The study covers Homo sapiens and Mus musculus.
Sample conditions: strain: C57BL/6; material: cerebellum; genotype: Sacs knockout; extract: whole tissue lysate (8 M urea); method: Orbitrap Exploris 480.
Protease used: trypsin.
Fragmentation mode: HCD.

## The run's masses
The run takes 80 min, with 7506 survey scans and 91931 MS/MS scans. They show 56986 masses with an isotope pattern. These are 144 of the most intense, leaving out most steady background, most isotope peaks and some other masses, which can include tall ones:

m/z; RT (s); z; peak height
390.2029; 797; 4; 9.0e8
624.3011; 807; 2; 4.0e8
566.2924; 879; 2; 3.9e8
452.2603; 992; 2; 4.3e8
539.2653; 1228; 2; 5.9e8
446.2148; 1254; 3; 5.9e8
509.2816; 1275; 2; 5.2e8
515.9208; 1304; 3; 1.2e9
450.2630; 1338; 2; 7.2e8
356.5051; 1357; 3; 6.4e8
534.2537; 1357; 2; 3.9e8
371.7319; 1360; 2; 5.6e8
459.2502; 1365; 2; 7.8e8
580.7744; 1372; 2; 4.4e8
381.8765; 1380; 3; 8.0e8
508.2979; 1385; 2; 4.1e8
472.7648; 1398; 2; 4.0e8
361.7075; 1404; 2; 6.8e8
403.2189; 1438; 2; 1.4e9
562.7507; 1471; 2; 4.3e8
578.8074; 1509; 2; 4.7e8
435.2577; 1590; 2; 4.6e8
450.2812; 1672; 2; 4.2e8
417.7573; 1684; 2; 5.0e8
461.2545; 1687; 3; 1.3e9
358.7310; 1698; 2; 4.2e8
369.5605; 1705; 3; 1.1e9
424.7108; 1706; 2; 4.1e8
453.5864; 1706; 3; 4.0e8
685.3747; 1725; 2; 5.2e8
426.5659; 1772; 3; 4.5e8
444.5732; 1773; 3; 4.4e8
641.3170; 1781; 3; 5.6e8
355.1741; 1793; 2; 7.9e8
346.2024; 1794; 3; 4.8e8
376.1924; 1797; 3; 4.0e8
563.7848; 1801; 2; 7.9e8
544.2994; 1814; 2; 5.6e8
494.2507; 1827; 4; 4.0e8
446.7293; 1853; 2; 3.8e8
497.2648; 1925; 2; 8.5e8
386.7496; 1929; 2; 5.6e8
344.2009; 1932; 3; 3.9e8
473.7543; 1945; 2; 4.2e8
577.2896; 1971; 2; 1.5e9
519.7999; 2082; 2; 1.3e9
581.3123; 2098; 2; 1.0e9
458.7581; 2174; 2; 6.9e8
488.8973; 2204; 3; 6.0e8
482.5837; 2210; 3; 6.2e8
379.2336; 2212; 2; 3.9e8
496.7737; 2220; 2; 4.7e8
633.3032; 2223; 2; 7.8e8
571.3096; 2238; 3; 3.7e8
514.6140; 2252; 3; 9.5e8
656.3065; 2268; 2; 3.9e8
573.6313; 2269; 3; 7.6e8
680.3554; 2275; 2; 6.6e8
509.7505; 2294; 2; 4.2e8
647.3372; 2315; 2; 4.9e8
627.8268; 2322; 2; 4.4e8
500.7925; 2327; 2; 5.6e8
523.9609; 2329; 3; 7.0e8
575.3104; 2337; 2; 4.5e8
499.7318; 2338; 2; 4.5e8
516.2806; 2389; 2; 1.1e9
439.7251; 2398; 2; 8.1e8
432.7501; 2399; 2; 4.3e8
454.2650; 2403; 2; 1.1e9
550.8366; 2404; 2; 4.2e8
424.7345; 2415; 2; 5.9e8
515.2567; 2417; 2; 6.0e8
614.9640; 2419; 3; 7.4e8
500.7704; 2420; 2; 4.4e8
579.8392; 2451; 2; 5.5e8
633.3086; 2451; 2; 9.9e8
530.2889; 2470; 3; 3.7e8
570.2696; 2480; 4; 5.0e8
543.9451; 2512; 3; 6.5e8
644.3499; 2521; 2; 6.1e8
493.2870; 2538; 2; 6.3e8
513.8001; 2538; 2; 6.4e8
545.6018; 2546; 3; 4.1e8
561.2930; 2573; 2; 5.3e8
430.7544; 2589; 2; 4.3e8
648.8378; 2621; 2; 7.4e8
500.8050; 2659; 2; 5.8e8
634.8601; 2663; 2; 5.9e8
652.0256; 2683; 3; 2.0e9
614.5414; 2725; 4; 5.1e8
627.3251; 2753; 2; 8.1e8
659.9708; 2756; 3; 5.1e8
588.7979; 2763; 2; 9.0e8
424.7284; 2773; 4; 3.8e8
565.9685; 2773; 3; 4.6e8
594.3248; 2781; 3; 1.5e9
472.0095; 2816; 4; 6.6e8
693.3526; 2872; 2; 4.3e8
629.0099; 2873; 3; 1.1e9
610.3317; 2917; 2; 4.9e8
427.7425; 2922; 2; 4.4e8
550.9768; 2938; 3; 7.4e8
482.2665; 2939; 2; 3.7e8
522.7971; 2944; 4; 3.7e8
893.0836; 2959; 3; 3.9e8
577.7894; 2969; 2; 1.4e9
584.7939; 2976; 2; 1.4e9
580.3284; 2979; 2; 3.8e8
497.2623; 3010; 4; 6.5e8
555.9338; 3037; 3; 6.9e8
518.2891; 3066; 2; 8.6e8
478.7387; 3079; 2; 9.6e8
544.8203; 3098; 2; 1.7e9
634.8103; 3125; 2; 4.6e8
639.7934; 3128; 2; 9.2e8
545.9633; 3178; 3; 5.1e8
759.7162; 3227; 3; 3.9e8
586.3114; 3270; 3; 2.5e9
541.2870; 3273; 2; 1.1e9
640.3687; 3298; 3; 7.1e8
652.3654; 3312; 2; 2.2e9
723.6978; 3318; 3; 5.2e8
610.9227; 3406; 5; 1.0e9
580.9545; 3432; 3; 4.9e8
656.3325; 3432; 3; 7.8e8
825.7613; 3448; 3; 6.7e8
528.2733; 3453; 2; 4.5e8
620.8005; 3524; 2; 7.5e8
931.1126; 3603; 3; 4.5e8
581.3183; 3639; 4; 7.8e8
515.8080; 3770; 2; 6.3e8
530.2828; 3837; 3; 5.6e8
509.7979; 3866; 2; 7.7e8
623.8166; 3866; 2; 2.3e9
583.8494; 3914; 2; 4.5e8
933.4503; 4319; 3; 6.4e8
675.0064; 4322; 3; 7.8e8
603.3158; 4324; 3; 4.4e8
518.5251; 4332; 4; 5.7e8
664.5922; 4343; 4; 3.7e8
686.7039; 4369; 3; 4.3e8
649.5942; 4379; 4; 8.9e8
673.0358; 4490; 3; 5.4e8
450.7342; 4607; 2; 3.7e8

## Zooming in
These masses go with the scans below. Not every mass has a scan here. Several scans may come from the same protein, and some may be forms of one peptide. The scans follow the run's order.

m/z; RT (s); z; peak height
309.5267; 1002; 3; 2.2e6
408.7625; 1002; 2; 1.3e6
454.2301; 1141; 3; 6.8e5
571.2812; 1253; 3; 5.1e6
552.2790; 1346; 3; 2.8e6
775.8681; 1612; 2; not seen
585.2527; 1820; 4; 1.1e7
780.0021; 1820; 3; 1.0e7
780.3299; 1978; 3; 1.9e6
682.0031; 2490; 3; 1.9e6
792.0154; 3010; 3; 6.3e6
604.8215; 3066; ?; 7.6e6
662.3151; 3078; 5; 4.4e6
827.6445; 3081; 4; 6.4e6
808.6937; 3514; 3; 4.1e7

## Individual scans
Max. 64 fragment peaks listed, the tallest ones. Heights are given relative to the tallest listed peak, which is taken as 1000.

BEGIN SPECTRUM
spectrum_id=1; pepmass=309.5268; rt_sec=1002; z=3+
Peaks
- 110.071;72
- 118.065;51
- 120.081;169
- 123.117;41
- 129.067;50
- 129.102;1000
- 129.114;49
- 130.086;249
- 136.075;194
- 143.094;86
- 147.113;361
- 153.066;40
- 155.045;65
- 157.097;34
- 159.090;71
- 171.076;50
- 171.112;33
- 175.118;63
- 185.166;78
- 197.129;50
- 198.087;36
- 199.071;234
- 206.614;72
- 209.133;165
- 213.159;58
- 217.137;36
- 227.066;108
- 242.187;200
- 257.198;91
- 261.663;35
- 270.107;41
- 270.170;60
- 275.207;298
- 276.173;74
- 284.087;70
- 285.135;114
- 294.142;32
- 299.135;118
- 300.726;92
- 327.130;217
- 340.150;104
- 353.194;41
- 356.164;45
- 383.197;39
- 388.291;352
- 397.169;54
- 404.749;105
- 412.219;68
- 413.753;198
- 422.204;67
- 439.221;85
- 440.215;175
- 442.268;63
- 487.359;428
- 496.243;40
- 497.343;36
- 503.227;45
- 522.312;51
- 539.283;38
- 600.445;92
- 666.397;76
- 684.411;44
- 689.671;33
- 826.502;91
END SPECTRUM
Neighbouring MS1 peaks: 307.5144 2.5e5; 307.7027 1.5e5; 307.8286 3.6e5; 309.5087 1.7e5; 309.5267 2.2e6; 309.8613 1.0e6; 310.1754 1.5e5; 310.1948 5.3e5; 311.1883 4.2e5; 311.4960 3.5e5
What each peak is: 147.113: y1 | 275.207: y2 | 388.291: y3 | 487.359: y4 | 600.445: y5 | 300.726: y5++ | 129.067: b2 | 327.130: b4 | 440.215: b5 | 539.283: b6 | 129.102: y1-H2O | 130.086: y1-NH3 | 257.198: y2-H2O | 198.087: b3-H2O | 422.204: b5-H2O | 299.135: a4 | 412.219: a5 | 270.107: int(ASE[Dehydrated])
Interpretation: GASE[Dehydrated]IVLKK (weak); or GAS[Dehydrated]EIVLKK (weak)
The site of the modification is ambiguous.
Source protein: Plasma membrane calcium-transporting ATPase 2 (Atp2b2, Q9R0K7)

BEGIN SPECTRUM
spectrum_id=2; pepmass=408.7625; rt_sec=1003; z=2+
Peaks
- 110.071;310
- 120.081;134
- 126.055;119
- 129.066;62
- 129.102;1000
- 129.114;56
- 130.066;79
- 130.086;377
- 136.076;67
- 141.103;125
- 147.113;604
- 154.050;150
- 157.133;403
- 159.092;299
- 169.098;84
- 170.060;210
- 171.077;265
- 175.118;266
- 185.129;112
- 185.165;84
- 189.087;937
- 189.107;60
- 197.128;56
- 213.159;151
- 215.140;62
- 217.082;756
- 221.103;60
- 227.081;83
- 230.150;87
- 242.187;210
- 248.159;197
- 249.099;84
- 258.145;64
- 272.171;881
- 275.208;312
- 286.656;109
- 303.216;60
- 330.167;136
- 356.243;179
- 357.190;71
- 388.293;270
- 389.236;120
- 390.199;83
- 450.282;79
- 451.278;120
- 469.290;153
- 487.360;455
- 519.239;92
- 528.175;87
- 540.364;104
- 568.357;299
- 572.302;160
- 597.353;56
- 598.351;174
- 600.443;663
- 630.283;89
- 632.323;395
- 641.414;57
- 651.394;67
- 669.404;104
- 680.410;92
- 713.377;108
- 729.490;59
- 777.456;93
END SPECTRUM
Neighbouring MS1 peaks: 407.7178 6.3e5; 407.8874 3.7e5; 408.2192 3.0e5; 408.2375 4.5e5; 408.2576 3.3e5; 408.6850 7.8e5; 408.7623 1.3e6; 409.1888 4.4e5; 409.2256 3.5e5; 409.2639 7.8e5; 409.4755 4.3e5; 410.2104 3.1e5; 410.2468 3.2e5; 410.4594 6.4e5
What each peak is: 147.113: y1 | 275.208: y2 | 388.293: y3 | 487.360: y4 | 600.443: y5 | 729.490: y6 | 217.082: b2 | 330.167: b3 | 129.102: y1-H2O | 130.086: y1-NH3 | 356.243: y6-H2O++ | 189.087: a2
Interpretation: SEIVLKK (very strong)
Source protein: Plasma membrane calcium-transporting ATPase 2 (Atp2b2, Q9R0K7)

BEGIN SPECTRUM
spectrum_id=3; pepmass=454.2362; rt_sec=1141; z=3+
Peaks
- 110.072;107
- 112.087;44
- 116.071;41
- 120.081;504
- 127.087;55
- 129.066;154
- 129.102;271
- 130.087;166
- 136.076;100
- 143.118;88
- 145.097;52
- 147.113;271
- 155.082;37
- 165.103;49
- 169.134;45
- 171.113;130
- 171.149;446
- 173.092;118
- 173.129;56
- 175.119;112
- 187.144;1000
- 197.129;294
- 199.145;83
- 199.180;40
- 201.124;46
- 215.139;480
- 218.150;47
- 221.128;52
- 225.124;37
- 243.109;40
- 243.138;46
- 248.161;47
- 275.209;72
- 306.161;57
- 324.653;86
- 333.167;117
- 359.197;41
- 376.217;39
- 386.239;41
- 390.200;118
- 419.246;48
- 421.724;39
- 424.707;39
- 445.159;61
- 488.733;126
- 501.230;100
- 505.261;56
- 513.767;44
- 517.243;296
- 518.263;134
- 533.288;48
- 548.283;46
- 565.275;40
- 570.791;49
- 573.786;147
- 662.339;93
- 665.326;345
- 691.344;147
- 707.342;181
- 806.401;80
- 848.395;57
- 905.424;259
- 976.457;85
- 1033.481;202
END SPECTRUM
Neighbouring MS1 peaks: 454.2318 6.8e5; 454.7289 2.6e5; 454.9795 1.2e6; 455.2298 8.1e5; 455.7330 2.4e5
What each peak is: 147.113: y1 | 275.209: y2 | 533.288: y4 | 662.339: y5 | 848.395: y7 | 424.707: y7++ | 905.424: y8 | 976.457: y9 | 488.733: y9++ | 1033.481: y10 | 517.243: y10++ | 573.786: y11++ | 215.139: b2 | 129.102: y1-H2O | 130.087: y1-NH3 | 386.239: y3-H2O | 565.275: y11-NH3++ | 197.129: b2-H2O | 187.144: a2 | 129.066: int(GA) | 143.118: int(LG-CO) | 171.113: int(LG) | 243.109: int(GAGG) | 445.159: int(GEEE)
Interpretation: TLLGAGGEEEEKK (very strong)
Source protein: Plasma membrane calcium-transporting ATPase 2 (Atp2b2, Q9R0K7) (or a close relative)

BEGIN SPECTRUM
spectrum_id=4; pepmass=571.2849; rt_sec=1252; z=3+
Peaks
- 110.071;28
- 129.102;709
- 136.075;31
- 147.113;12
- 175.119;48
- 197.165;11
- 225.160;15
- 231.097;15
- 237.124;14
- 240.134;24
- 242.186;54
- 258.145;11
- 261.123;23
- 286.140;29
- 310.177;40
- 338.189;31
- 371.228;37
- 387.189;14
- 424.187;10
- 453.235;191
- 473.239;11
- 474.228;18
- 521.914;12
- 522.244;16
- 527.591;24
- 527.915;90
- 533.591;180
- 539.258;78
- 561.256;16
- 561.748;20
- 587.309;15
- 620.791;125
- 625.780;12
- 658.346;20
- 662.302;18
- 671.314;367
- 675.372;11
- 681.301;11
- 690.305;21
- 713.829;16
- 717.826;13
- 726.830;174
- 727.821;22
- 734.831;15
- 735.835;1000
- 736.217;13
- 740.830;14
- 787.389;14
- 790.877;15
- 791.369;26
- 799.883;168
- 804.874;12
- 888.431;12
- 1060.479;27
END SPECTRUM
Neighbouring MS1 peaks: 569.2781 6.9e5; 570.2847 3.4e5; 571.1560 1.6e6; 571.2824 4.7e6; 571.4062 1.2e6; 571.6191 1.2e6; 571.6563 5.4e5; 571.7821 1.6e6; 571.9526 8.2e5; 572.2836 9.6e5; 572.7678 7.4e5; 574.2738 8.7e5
What each peak is: 175.119: y1 | 675.372: y5 | 338.189: y5++ | 453.235: y7++ | 539.258: y9++ | 620.791: y10++ | 671.314: y11++ | 735.835: y12++ | 799.883: y13++ | 533.591: y13+++ | 242.186: b2 | 371.228: b3 | 473.239: y3-H2O | 474.228: y3-NH3 | 587.309: y4-NH3 | 658.346: y5-NH3 | 787.389: y6-NH3 | 888.431: y7-NH3 | 1060.479: y9-NH3 | 726.830: y12-H2O++ | 790.877: y13-H2O++ | 791.369: y13-NH3++ | 225.160: b2-NH3 | 231.097: int(ET) | 240.134: int(KE-H2O) | 258.145: int(KE) | 136.075: imm(Y)
Interpretation: IKETYGDTEAIC[Carbamidomethyl]RR (very strong)
Source protein: Plasma membrane calcium-transporting ATPase 2 (Atp2b2, Q9R0K7)

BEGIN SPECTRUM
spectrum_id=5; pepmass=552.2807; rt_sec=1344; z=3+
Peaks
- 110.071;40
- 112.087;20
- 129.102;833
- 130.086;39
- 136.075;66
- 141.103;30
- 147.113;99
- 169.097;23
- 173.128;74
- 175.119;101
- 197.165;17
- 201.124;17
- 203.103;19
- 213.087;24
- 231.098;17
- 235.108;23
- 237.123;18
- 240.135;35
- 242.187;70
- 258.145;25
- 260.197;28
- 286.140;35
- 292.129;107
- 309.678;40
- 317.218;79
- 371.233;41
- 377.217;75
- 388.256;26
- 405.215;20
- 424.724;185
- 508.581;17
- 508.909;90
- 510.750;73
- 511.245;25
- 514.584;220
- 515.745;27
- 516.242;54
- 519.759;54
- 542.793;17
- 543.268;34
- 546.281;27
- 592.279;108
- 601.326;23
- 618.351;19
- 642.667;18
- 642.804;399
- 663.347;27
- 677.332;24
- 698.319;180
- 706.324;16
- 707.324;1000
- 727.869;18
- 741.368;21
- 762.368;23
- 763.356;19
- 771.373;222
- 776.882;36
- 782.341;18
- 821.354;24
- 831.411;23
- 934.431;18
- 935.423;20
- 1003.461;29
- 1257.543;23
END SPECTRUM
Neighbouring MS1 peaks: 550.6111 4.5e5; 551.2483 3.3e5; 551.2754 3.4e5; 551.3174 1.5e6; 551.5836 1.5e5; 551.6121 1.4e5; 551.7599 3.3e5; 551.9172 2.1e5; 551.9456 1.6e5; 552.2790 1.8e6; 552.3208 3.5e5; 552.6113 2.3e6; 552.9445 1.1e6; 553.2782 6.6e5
Against scan 4, the neutral mass is about 57.01 Da lighter. Shared peaks include that scan's b2, b3 and y1. Shifted by that mass, divided by the ion's charge: scan 4's y5 to 618.351, y5++ to 309.678, y7++ to 424.724, y9++ to 510.750, y10++ to 592.279.
What each peak is: 175.119: y1 | 618.351: y5 | 309.678: y5++ | 424.724: y7++ | 510.750: y9++ | 592.279: y10++ | 642.804: y11++ | 707.324: y12++ | 771.373: y13++ | 514.584: y13+++ | 242.187: b2 | 371.233: b3 | 601.326: y5-NH3 | 831.411: y7-NH3 | 1003.461: y9-NH3 | 698.319: y12-H2O++ | 762.368: y13-H2O++ | 546.281: parent-H2O+++ | 203.103: int(ET-CO) | 213.087: int(ET-H2O) | 231.098: int(ET) | 240.135: int(KE-H2O) | 258.145: int(KE) | 112.087: imm(R-NH3) | 136.075: imm(Y)
Interpretation: IKETYGDTEAICRR (very strong)
Source protein: Plasma membrane calcium-transporting ATPase 2 (Atp2b2, Q9R0K7)

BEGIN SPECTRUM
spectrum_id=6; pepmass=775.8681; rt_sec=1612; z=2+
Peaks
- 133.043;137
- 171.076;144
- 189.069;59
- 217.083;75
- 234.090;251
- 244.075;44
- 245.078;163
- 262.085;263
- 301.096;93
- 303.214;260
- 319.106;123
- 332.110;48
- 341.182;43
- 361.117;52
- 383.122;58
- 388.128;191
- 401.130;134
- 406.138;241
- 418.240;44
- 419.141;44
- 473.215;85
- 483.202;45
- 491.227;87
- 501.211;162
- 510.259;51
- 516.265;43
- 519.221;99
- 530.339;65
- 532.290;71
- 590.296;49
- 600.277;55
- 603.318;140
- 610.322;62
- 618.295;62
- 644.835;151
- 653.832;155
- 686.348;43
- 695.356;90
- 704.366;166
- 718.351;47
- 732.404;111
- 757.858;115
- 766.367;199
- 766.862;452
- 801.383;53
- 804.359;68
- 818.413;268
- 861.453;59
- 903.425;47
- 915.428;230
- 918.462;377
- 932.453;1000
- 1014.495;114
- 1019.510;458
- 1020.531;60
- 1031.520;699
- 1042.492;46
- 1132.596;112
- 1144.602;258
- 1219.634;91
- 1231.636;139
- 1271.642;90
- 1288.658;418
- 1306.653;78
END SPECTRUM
What each peak is: 303.214: y2 | 530.339: y4 | 732.404: y6 | 861.453: y7 | 918.462: y8 | 1019.510: y9 | 510.259: y9++ | 1132.596: y10 | 1219.634: y11 | 610.322: y11++ | 1306.653: y12 | 653.832: y12++ | 718.351: y13++ | 245.078: b2 | 332.110: b3 | 419.141: b4 | 1288.658: y12-H2O | 644.835: y12-H2O++ | 401.130: b4-H2O | 217.083: a2 | 766.862: parent-H2O++
Interpretation: DESSLTGESDQVRK (very strong)
Source protein: Plasma membrane calcium-transporting ATPase 2 (Atp2b2, Q9R0K7)

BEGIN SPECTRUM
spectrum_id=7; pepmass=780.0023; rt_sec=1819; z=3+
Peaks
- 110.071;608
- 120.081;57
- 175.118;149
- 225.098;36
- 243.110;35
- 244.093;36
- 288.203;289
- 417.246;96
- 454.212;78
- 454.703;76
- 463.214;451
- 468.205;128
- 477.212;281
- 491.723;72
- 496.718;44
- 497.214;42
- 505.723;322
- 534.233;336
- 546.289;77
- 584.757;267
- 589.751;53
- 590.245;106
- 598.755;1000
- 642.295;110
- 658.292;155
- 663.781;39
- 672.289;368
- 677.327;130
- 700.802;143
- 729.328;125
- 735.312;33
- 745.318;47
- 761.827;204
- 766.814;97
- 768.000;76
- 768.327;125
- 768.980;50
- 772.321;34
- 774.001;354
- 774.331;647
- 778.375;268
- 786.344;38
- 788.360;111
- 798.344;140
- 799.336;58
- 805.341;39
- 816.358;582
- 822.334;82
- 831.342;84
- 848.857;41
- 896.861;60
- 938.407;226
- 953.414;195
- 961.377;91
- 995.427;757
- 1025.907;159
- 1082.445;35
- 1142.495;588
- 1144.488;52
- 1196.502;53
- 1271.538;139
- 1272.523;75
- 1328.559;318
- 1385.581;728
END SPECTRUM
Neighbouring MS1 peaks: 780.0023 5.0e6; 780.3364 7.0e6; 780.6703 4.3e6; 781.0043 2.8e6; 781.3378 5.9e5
What each peak is: 175.118: y1 | 288.203: y2 | 417.246: y3 | 546.289: y4 | 677.327: y5 | 778.375: y6 | 938.407: y7 | 995.427: y8 | 1142.495: y9 | 1271.538: y10 | 1328.559: y11 | 1385.581: y12 | 761.827: y13++ | 805.341: y14++ | 848.857: y15++ | 243.110: b2 | 642.295: b5 | 729.328: b6 | 816.358: b7 | 953.414: b8 | 477.212: b8++ | 505.723: b9++ | 534.233: b10++ | 1196.502: b11 | 598.755: b11++ | 672.289: b12++ | 700.802: b13++ | 831.342: b15++ | 896.861: b16++ | 961.377: b17++ | 1025.907: b18++ | 1082.445: b19++ | 225.098: b2-H2O | 798.344: b7-H2O | 799.336: b7-NH3 | 468.205: b8-H2O++ | 496.718: b9-H2O++ | 497.214: b9-NH3++ | 589.751: b11-H2O++ | 590.245: b11-NH3++ | 663.781: b12-NH3++ | 822.334: b15-H2O++ | 788.360: a7 | 774.001: parent-H2O+++ | 774.331: parent-NH3+++ | 244.093: int(NE) | 110.071: imm(H) | 120.081: imm(F)
Interpretation: NQRNESSHGGEFGC[Carbamidomethyl]TMEELR (very strong)
Source protein: Plasma membrane calcium-transporting ATPase 2 (Atp2b2, Q9R0K7)

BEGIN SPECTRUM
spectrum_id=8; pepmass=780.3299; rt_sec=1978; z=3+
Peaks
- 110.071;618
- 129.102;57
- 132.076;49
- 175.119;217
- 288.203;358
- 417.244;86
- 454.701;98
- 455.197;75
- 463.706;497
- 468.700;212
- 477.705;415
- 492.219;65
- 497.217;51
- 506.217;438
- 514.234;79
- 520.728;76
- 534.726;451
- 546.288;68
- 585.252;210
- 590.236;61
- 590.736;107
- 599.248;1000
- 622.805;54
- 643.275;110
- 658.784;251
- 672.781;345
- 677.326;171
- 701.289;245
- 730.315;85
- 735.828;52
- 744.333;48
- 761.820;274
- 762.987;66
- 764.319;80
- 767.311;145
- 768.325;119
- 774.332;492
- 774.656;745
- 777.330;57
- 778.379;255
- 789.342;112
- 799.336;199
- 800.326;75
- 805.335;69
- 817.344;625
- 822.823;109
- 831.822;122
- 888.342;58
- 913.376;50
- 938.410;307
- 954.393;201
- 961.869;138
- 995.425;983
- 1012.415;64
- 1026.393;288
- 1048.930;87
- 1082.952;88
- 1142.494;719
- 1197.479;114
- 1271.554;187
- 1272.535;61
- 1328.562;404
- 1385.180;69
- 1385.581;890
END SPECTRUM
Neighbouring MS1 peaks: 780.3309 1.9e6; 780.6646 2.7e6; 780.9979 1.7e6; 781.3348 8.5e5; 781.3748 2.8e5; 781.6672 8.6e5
Relative to scan 7, the neutral mass is about 0.98 Da heavier. The peaks in common include that scan's y7, y8, y9, y10, y11, y12, y13++ and y14++. Shifted by that mass, divided by the ion's charge: that scan's b5 to 643.275, b6 to 730.315, b7 to 817.344, b8 to 954.393, b8++ to 477.705.
What each peak is: 175.119: y1 | 288.203: y2 | 417.244: y3 | 546.288: y4 | 677.326: y5 | 778.379: y6 | 938.410: y7 | 995.425: y8 | 1142.494: y9 | 1271.554: y10 | 1328.562: y11 | 1385.581: y12 | 761.820: y13++ | 805.335: y14++ | 913.376: y16++ | 1048.930: y18++ | 514.234: b4 | 643.275: b5 | 730.315: b6 | 817.344: b7 | 954.393: b8 | 477.705: b8++ | 506.217: b9++ | 534.726: b10++ | 1197.479: b11 | 599.248: b11++ | 672.781: b12++ | 701.289: b13++ | 831.822: b15++ | 961.869: b17++ | 1026.393: b18++ | 1082.952: b19++ | 497.217: b4-NH3 | 799.336: b7-H2O | 800.326: b7-NH3 | 468.700: b8-H2O++ | 590.236: b11-H2O++ | 590.736: b11-NH3++ | 822.823: b15-H2O++ | 888.342: b16-H2O++ | 789.342: a7 | 774.332: parent-H2O+++ | 774.656: parent-NH3+++ | 110.071: imm(H)
Interpretation: NQRN[Deamidated]ESSHGGEFGC[Carbamidomethyl]TMEELR (strong); or NQ[Deamidated]RNESSHGGEFGC[Carbamidomethyl]TMEELR (very weak)
The site of the modification is ambiguous.
Source protein: Plasma membrane calcium-transporting ATPase 2 (Atp2b2, Q9R0K7)

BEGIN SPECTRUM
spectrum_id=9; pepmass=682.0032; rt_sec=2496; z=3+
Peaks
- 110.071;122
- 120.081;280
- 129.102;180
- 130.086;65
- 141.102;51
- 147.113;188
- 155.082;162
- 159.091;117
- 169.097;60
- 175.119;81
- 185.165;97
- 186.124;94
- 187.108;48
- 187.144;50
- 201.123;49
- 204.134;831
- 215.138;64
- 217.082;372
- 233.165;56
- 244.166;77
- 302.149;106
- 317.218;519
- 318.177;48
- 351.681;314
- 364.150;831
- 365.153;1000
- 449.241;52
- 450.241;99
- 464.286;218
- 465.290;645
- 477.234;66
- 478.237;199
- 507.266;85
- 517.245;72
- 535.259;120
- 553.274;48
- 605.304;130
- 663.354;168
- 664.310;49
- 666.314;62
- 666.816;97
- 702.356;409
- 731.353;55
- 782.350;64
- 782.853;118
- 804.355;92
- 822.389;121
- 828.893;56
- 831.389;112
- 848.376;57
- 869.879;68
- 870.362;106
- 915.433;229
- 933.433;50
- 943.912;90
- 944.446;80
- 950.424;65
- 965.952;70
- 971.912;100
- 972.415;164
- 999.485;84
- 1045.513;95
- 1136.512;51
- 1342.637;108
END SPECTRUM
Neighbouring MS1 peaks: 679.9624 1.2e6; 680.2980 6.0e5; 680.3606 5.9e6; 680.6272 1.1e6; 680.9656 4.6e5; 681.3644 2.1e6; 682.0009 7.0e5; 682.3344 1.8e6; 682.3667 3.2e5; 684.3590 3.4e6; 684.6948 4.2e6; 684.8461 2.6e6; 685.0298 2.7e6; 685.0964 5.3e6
What each peak is: 175.119: y1 | 605.304: y5 | 702.356: y6 | 351.681: y6++ | 831.389: y7 | 999.485: y9 | 822.389: y15++ | 915.433: y16++ | 965.952: y17++ | 215.138: b2 | 944.446: b8 | 1045.513: b9 | 1342.637: b12 | 187.144: a2 | 120.081: imm(F) | 159.091: imm(W)
Interpretation: LTWSQRGDTPAEPPFEGR (very strong)
Source protein: Basal cell adhesion molecule (Bcam, Q9R069)

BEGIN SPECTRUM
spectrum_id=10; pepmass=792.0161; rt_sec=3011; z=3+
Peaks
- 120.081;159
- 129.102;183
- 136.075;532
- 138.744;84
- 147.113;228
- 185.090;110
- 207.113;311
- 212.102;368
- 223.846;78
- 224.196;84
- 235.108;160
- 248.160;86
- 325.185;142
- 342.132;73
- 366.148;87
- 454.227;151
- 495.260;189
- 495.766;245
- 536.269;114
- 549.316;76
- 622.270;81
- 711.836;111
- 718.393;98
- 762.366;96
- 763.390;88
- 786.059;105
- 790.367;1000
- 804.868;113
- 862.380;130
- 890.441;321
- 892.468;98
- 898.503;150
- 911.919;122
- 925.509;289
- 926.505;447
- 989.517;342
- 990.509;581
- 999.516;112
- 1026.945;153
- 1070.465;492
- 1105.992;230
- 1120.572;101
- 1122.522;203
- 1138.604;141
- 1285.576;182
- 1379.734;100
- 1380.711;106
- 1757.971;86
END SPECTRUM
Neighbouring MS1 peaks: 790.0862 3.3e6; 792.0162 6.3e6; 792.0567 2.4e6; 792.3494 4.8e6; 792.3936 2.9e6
What each peak is: 549.316: y4 | 890.441: y7 | 1122.522: y9 | 1285.576: y10 | 711.836: y11++ | 804.868: y13++ | 862.380: y14++ | 911.919: y15++ | 1026.945: y17++ | 1070.465: y18++ | 1105.992: y19++ | 235.108: b2 | 207.113: a2 | 342.132: int(PED) | 120.081: imm(F) | 136.075: imm(Y)
Interpretation: YASTEVDGEHYMTPEDFVQR (very strong)
Source protein: Electrogenic aspartate/glutamate antiporter SLC25A12, mitochondrial (Slc25a12, Q8BH59)

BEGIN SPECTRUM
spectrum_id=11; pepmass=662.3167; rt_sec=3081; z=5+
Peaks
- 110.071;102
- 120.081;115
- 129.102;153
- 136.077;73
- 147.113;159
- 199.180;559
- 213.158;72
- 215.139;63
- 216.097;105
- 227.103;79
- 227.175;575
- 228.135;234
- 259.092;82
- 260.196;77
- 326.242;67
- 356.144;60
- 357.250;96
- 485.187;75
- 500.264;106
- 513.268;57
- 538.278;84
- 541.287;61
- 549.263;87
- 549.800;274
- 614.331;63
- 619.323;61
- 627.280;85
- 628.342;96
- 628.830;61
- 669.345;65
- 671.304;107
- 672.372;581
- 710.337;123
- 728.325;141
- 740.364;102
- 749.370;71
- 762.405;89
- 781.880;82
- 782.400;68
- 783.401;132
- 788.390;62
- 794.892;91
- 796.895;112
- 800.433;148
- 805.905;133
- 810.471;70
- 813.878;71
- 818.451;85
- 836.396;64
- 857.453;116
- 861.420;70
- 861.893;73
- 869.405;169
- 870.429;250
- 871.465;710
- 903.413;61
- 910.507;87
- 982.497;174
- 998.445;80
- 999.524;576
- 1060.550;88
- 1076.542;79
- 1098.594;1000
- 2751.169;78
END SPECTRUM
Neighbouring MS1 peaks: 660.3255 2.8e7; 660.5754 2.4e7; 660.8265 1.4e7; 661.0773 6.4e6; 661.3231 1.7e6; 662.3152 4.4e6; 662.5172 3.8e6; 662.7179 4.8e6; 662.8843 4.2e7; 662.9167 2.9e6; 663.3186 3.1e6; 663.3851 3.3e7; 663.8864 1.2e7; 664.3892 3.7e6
What each peak is: 627.280: y5 | 740.364: y6 | 869.405: y7 | 998.445: y8 | 549.263: y9++ | 671.304: y11++ | 728.325: y12++ | 628.342: b6 | 805.905: b14++ | 870.429: b15++ | 619.323: b11-H2O++ | 796.895: b14-H2O++ | 861.420: b15-H2O++ | 110.071: imm(H)
Interpretation: EAGRLTQKEEIPEEELNEDVEEIDHAER (strong)
Source protein: Plasma membrane calcium-transporting ATPase 2 (Atp2b2, Q9R0K7)
Likely interfering peptide: IIVQAQPEWLK (2+), giving 147.113: y1 | 227.175: b2 | 260.196: y2 | 326.242: b3 | 672.372: y5 | 800.433: y6 | 871.465: y7 | 999.524: y8 | 1098.594: y9

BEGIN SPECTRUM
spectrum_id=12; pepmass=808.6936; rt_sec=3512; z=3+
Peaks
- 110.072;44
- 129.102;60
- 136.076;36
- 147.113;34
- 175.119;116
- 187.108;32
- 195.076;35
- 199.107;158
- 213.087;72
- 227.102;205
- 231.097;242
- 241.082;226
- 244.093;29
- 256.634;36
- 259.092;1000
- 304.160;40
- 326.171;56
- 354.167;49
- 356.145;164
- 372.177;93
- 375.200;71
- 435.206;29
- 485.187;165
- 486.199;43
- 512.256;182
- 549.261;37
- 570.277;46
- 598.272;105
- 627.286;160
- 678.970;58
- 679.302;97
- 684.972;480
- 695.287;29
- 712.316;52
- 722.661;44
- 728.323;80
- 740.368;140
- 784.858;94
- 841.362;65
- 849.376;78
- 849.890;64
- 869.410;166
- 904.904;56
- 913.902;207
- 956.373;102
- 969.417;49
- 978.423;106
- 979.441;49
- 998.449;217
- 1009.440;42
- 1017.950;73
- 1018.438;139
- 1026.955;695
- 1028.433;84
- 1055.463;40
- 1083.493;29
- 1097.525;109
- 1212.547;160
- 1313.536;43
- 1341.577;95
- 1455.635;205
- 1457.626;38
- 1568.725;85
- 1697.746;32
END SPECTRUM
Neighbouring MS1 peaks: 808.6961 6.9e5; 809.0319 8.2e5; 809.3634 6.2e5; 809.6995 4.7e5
Against scan 11, the neutral mass is about 883.49 Da lighter. Recurring here: scan 11's y5, y6, y7, y8, y9++ and y12++.
What each peak is: 175.119: y1 | 304.160: y2 | 375.200: y3 | 512.256: y4 | 256.634: y4++ | 627.286: y5 | 740.368: y6 | 869.410: y7 | 435.206: y7++ | 998.449: y8 | 1097.525: y9 | 549.261: y9++ | 1341.577: y11 | 1455.635: y12 | 728.323: y12++ | 1568.725: y13 | 784.858: y13++ | 1697.746: y14 | 849.376: y14++ | 913.902: y15++ | 978.423: y16++ | 1026.955: y17++ | 684.972: y17+++ | 722.661: y18+++ | 259.092: b2 | 372.177: b3 | 598.272: b5 | 1083.493: b9 | 1212.547: b10 | 904.904: y15-H2O++ | 969.417: y16-H2O++ | 1017.950: y17-H2O++ | 1018.438: y17-NH3++ | 241.082: b2-H2O | 354.167: b3-H2O | 231.097: a2 | 570.277: a5 | 199.107: int(PE-CO) | 227.102: int(PE) | 244.093: int(NE) | 356.145: int(PEE) | 485.187: int(PEEE) | 712.316: int(PEEELN) | 110.072: imm(H)
Interpretation: EEIPEEELNEDVEEIDHAER (very strong)
Source protein: Plasma membrane calcium-transporting ATPase 2 (Atp2b2, Q9R0K7)

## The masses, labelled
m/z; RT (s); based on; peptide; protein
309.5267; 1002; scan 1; GASE[Dehydrated]IVLKK (site uncertain); Atp2b2
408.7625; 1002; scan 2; SEIVLKK; Atp2b2
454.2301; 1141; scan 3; TLLGAGGEEEEKK; Atp2b2 (or a close relative)
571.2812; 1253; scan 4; IKETYGDTEAIC[Carbamidomethyl]RR; Atp2b2
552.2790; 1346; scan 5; IKETYGDTEAICRR; Atp2b2
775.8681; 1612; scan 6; DESSLTGESDQVRK; Atp2b2
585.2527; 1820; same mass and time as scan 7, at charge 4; NQRNESSHGGEFGC[Carbamidomethyl]TMEELR; Atp2b2
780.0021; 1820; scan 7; NQRNESSHGGEFGC[Carbamidomethyl]TMEELR; Atp2b2
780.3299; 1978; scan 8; NQRN[Deamidated]ESSHGGEFGC[Carbamidomethyl]TMEELR (site uncertain); Atp2b2
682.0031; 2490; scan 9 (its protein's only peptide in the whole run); LTWSQRGDTPAEPPFEGR; Bcam (rests on one peptide)
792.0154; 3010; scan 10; YASTEVDGEHYMTPEDFVQR; Slc25a12
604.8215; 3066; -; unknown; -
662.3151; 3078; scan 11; EAGRLTQKEEIPEEELNEDVEEIDHAER; Atp2b2
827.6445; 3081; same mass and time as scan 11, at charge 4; EAGRLTQKEEIPEEELNEDVEEIDHAER; Atp2b2
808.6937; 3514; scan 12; EEIPEEELNEDVEEIDHAER; Atp2b2

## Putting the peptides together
- Scans 1, 2, 3, 4, 5, 6, 7, 8, 11 and 12: 8 peptides of Plasma membrane calcium-transporting ATPase 2 (Atp2b2, Q9R0K7). These scans cover residues 13-32, 46-59, 237-250, 287-299, 581-589 and 1049-1076 of its 1198 residues. 1 of the peptides could also come from a close relative.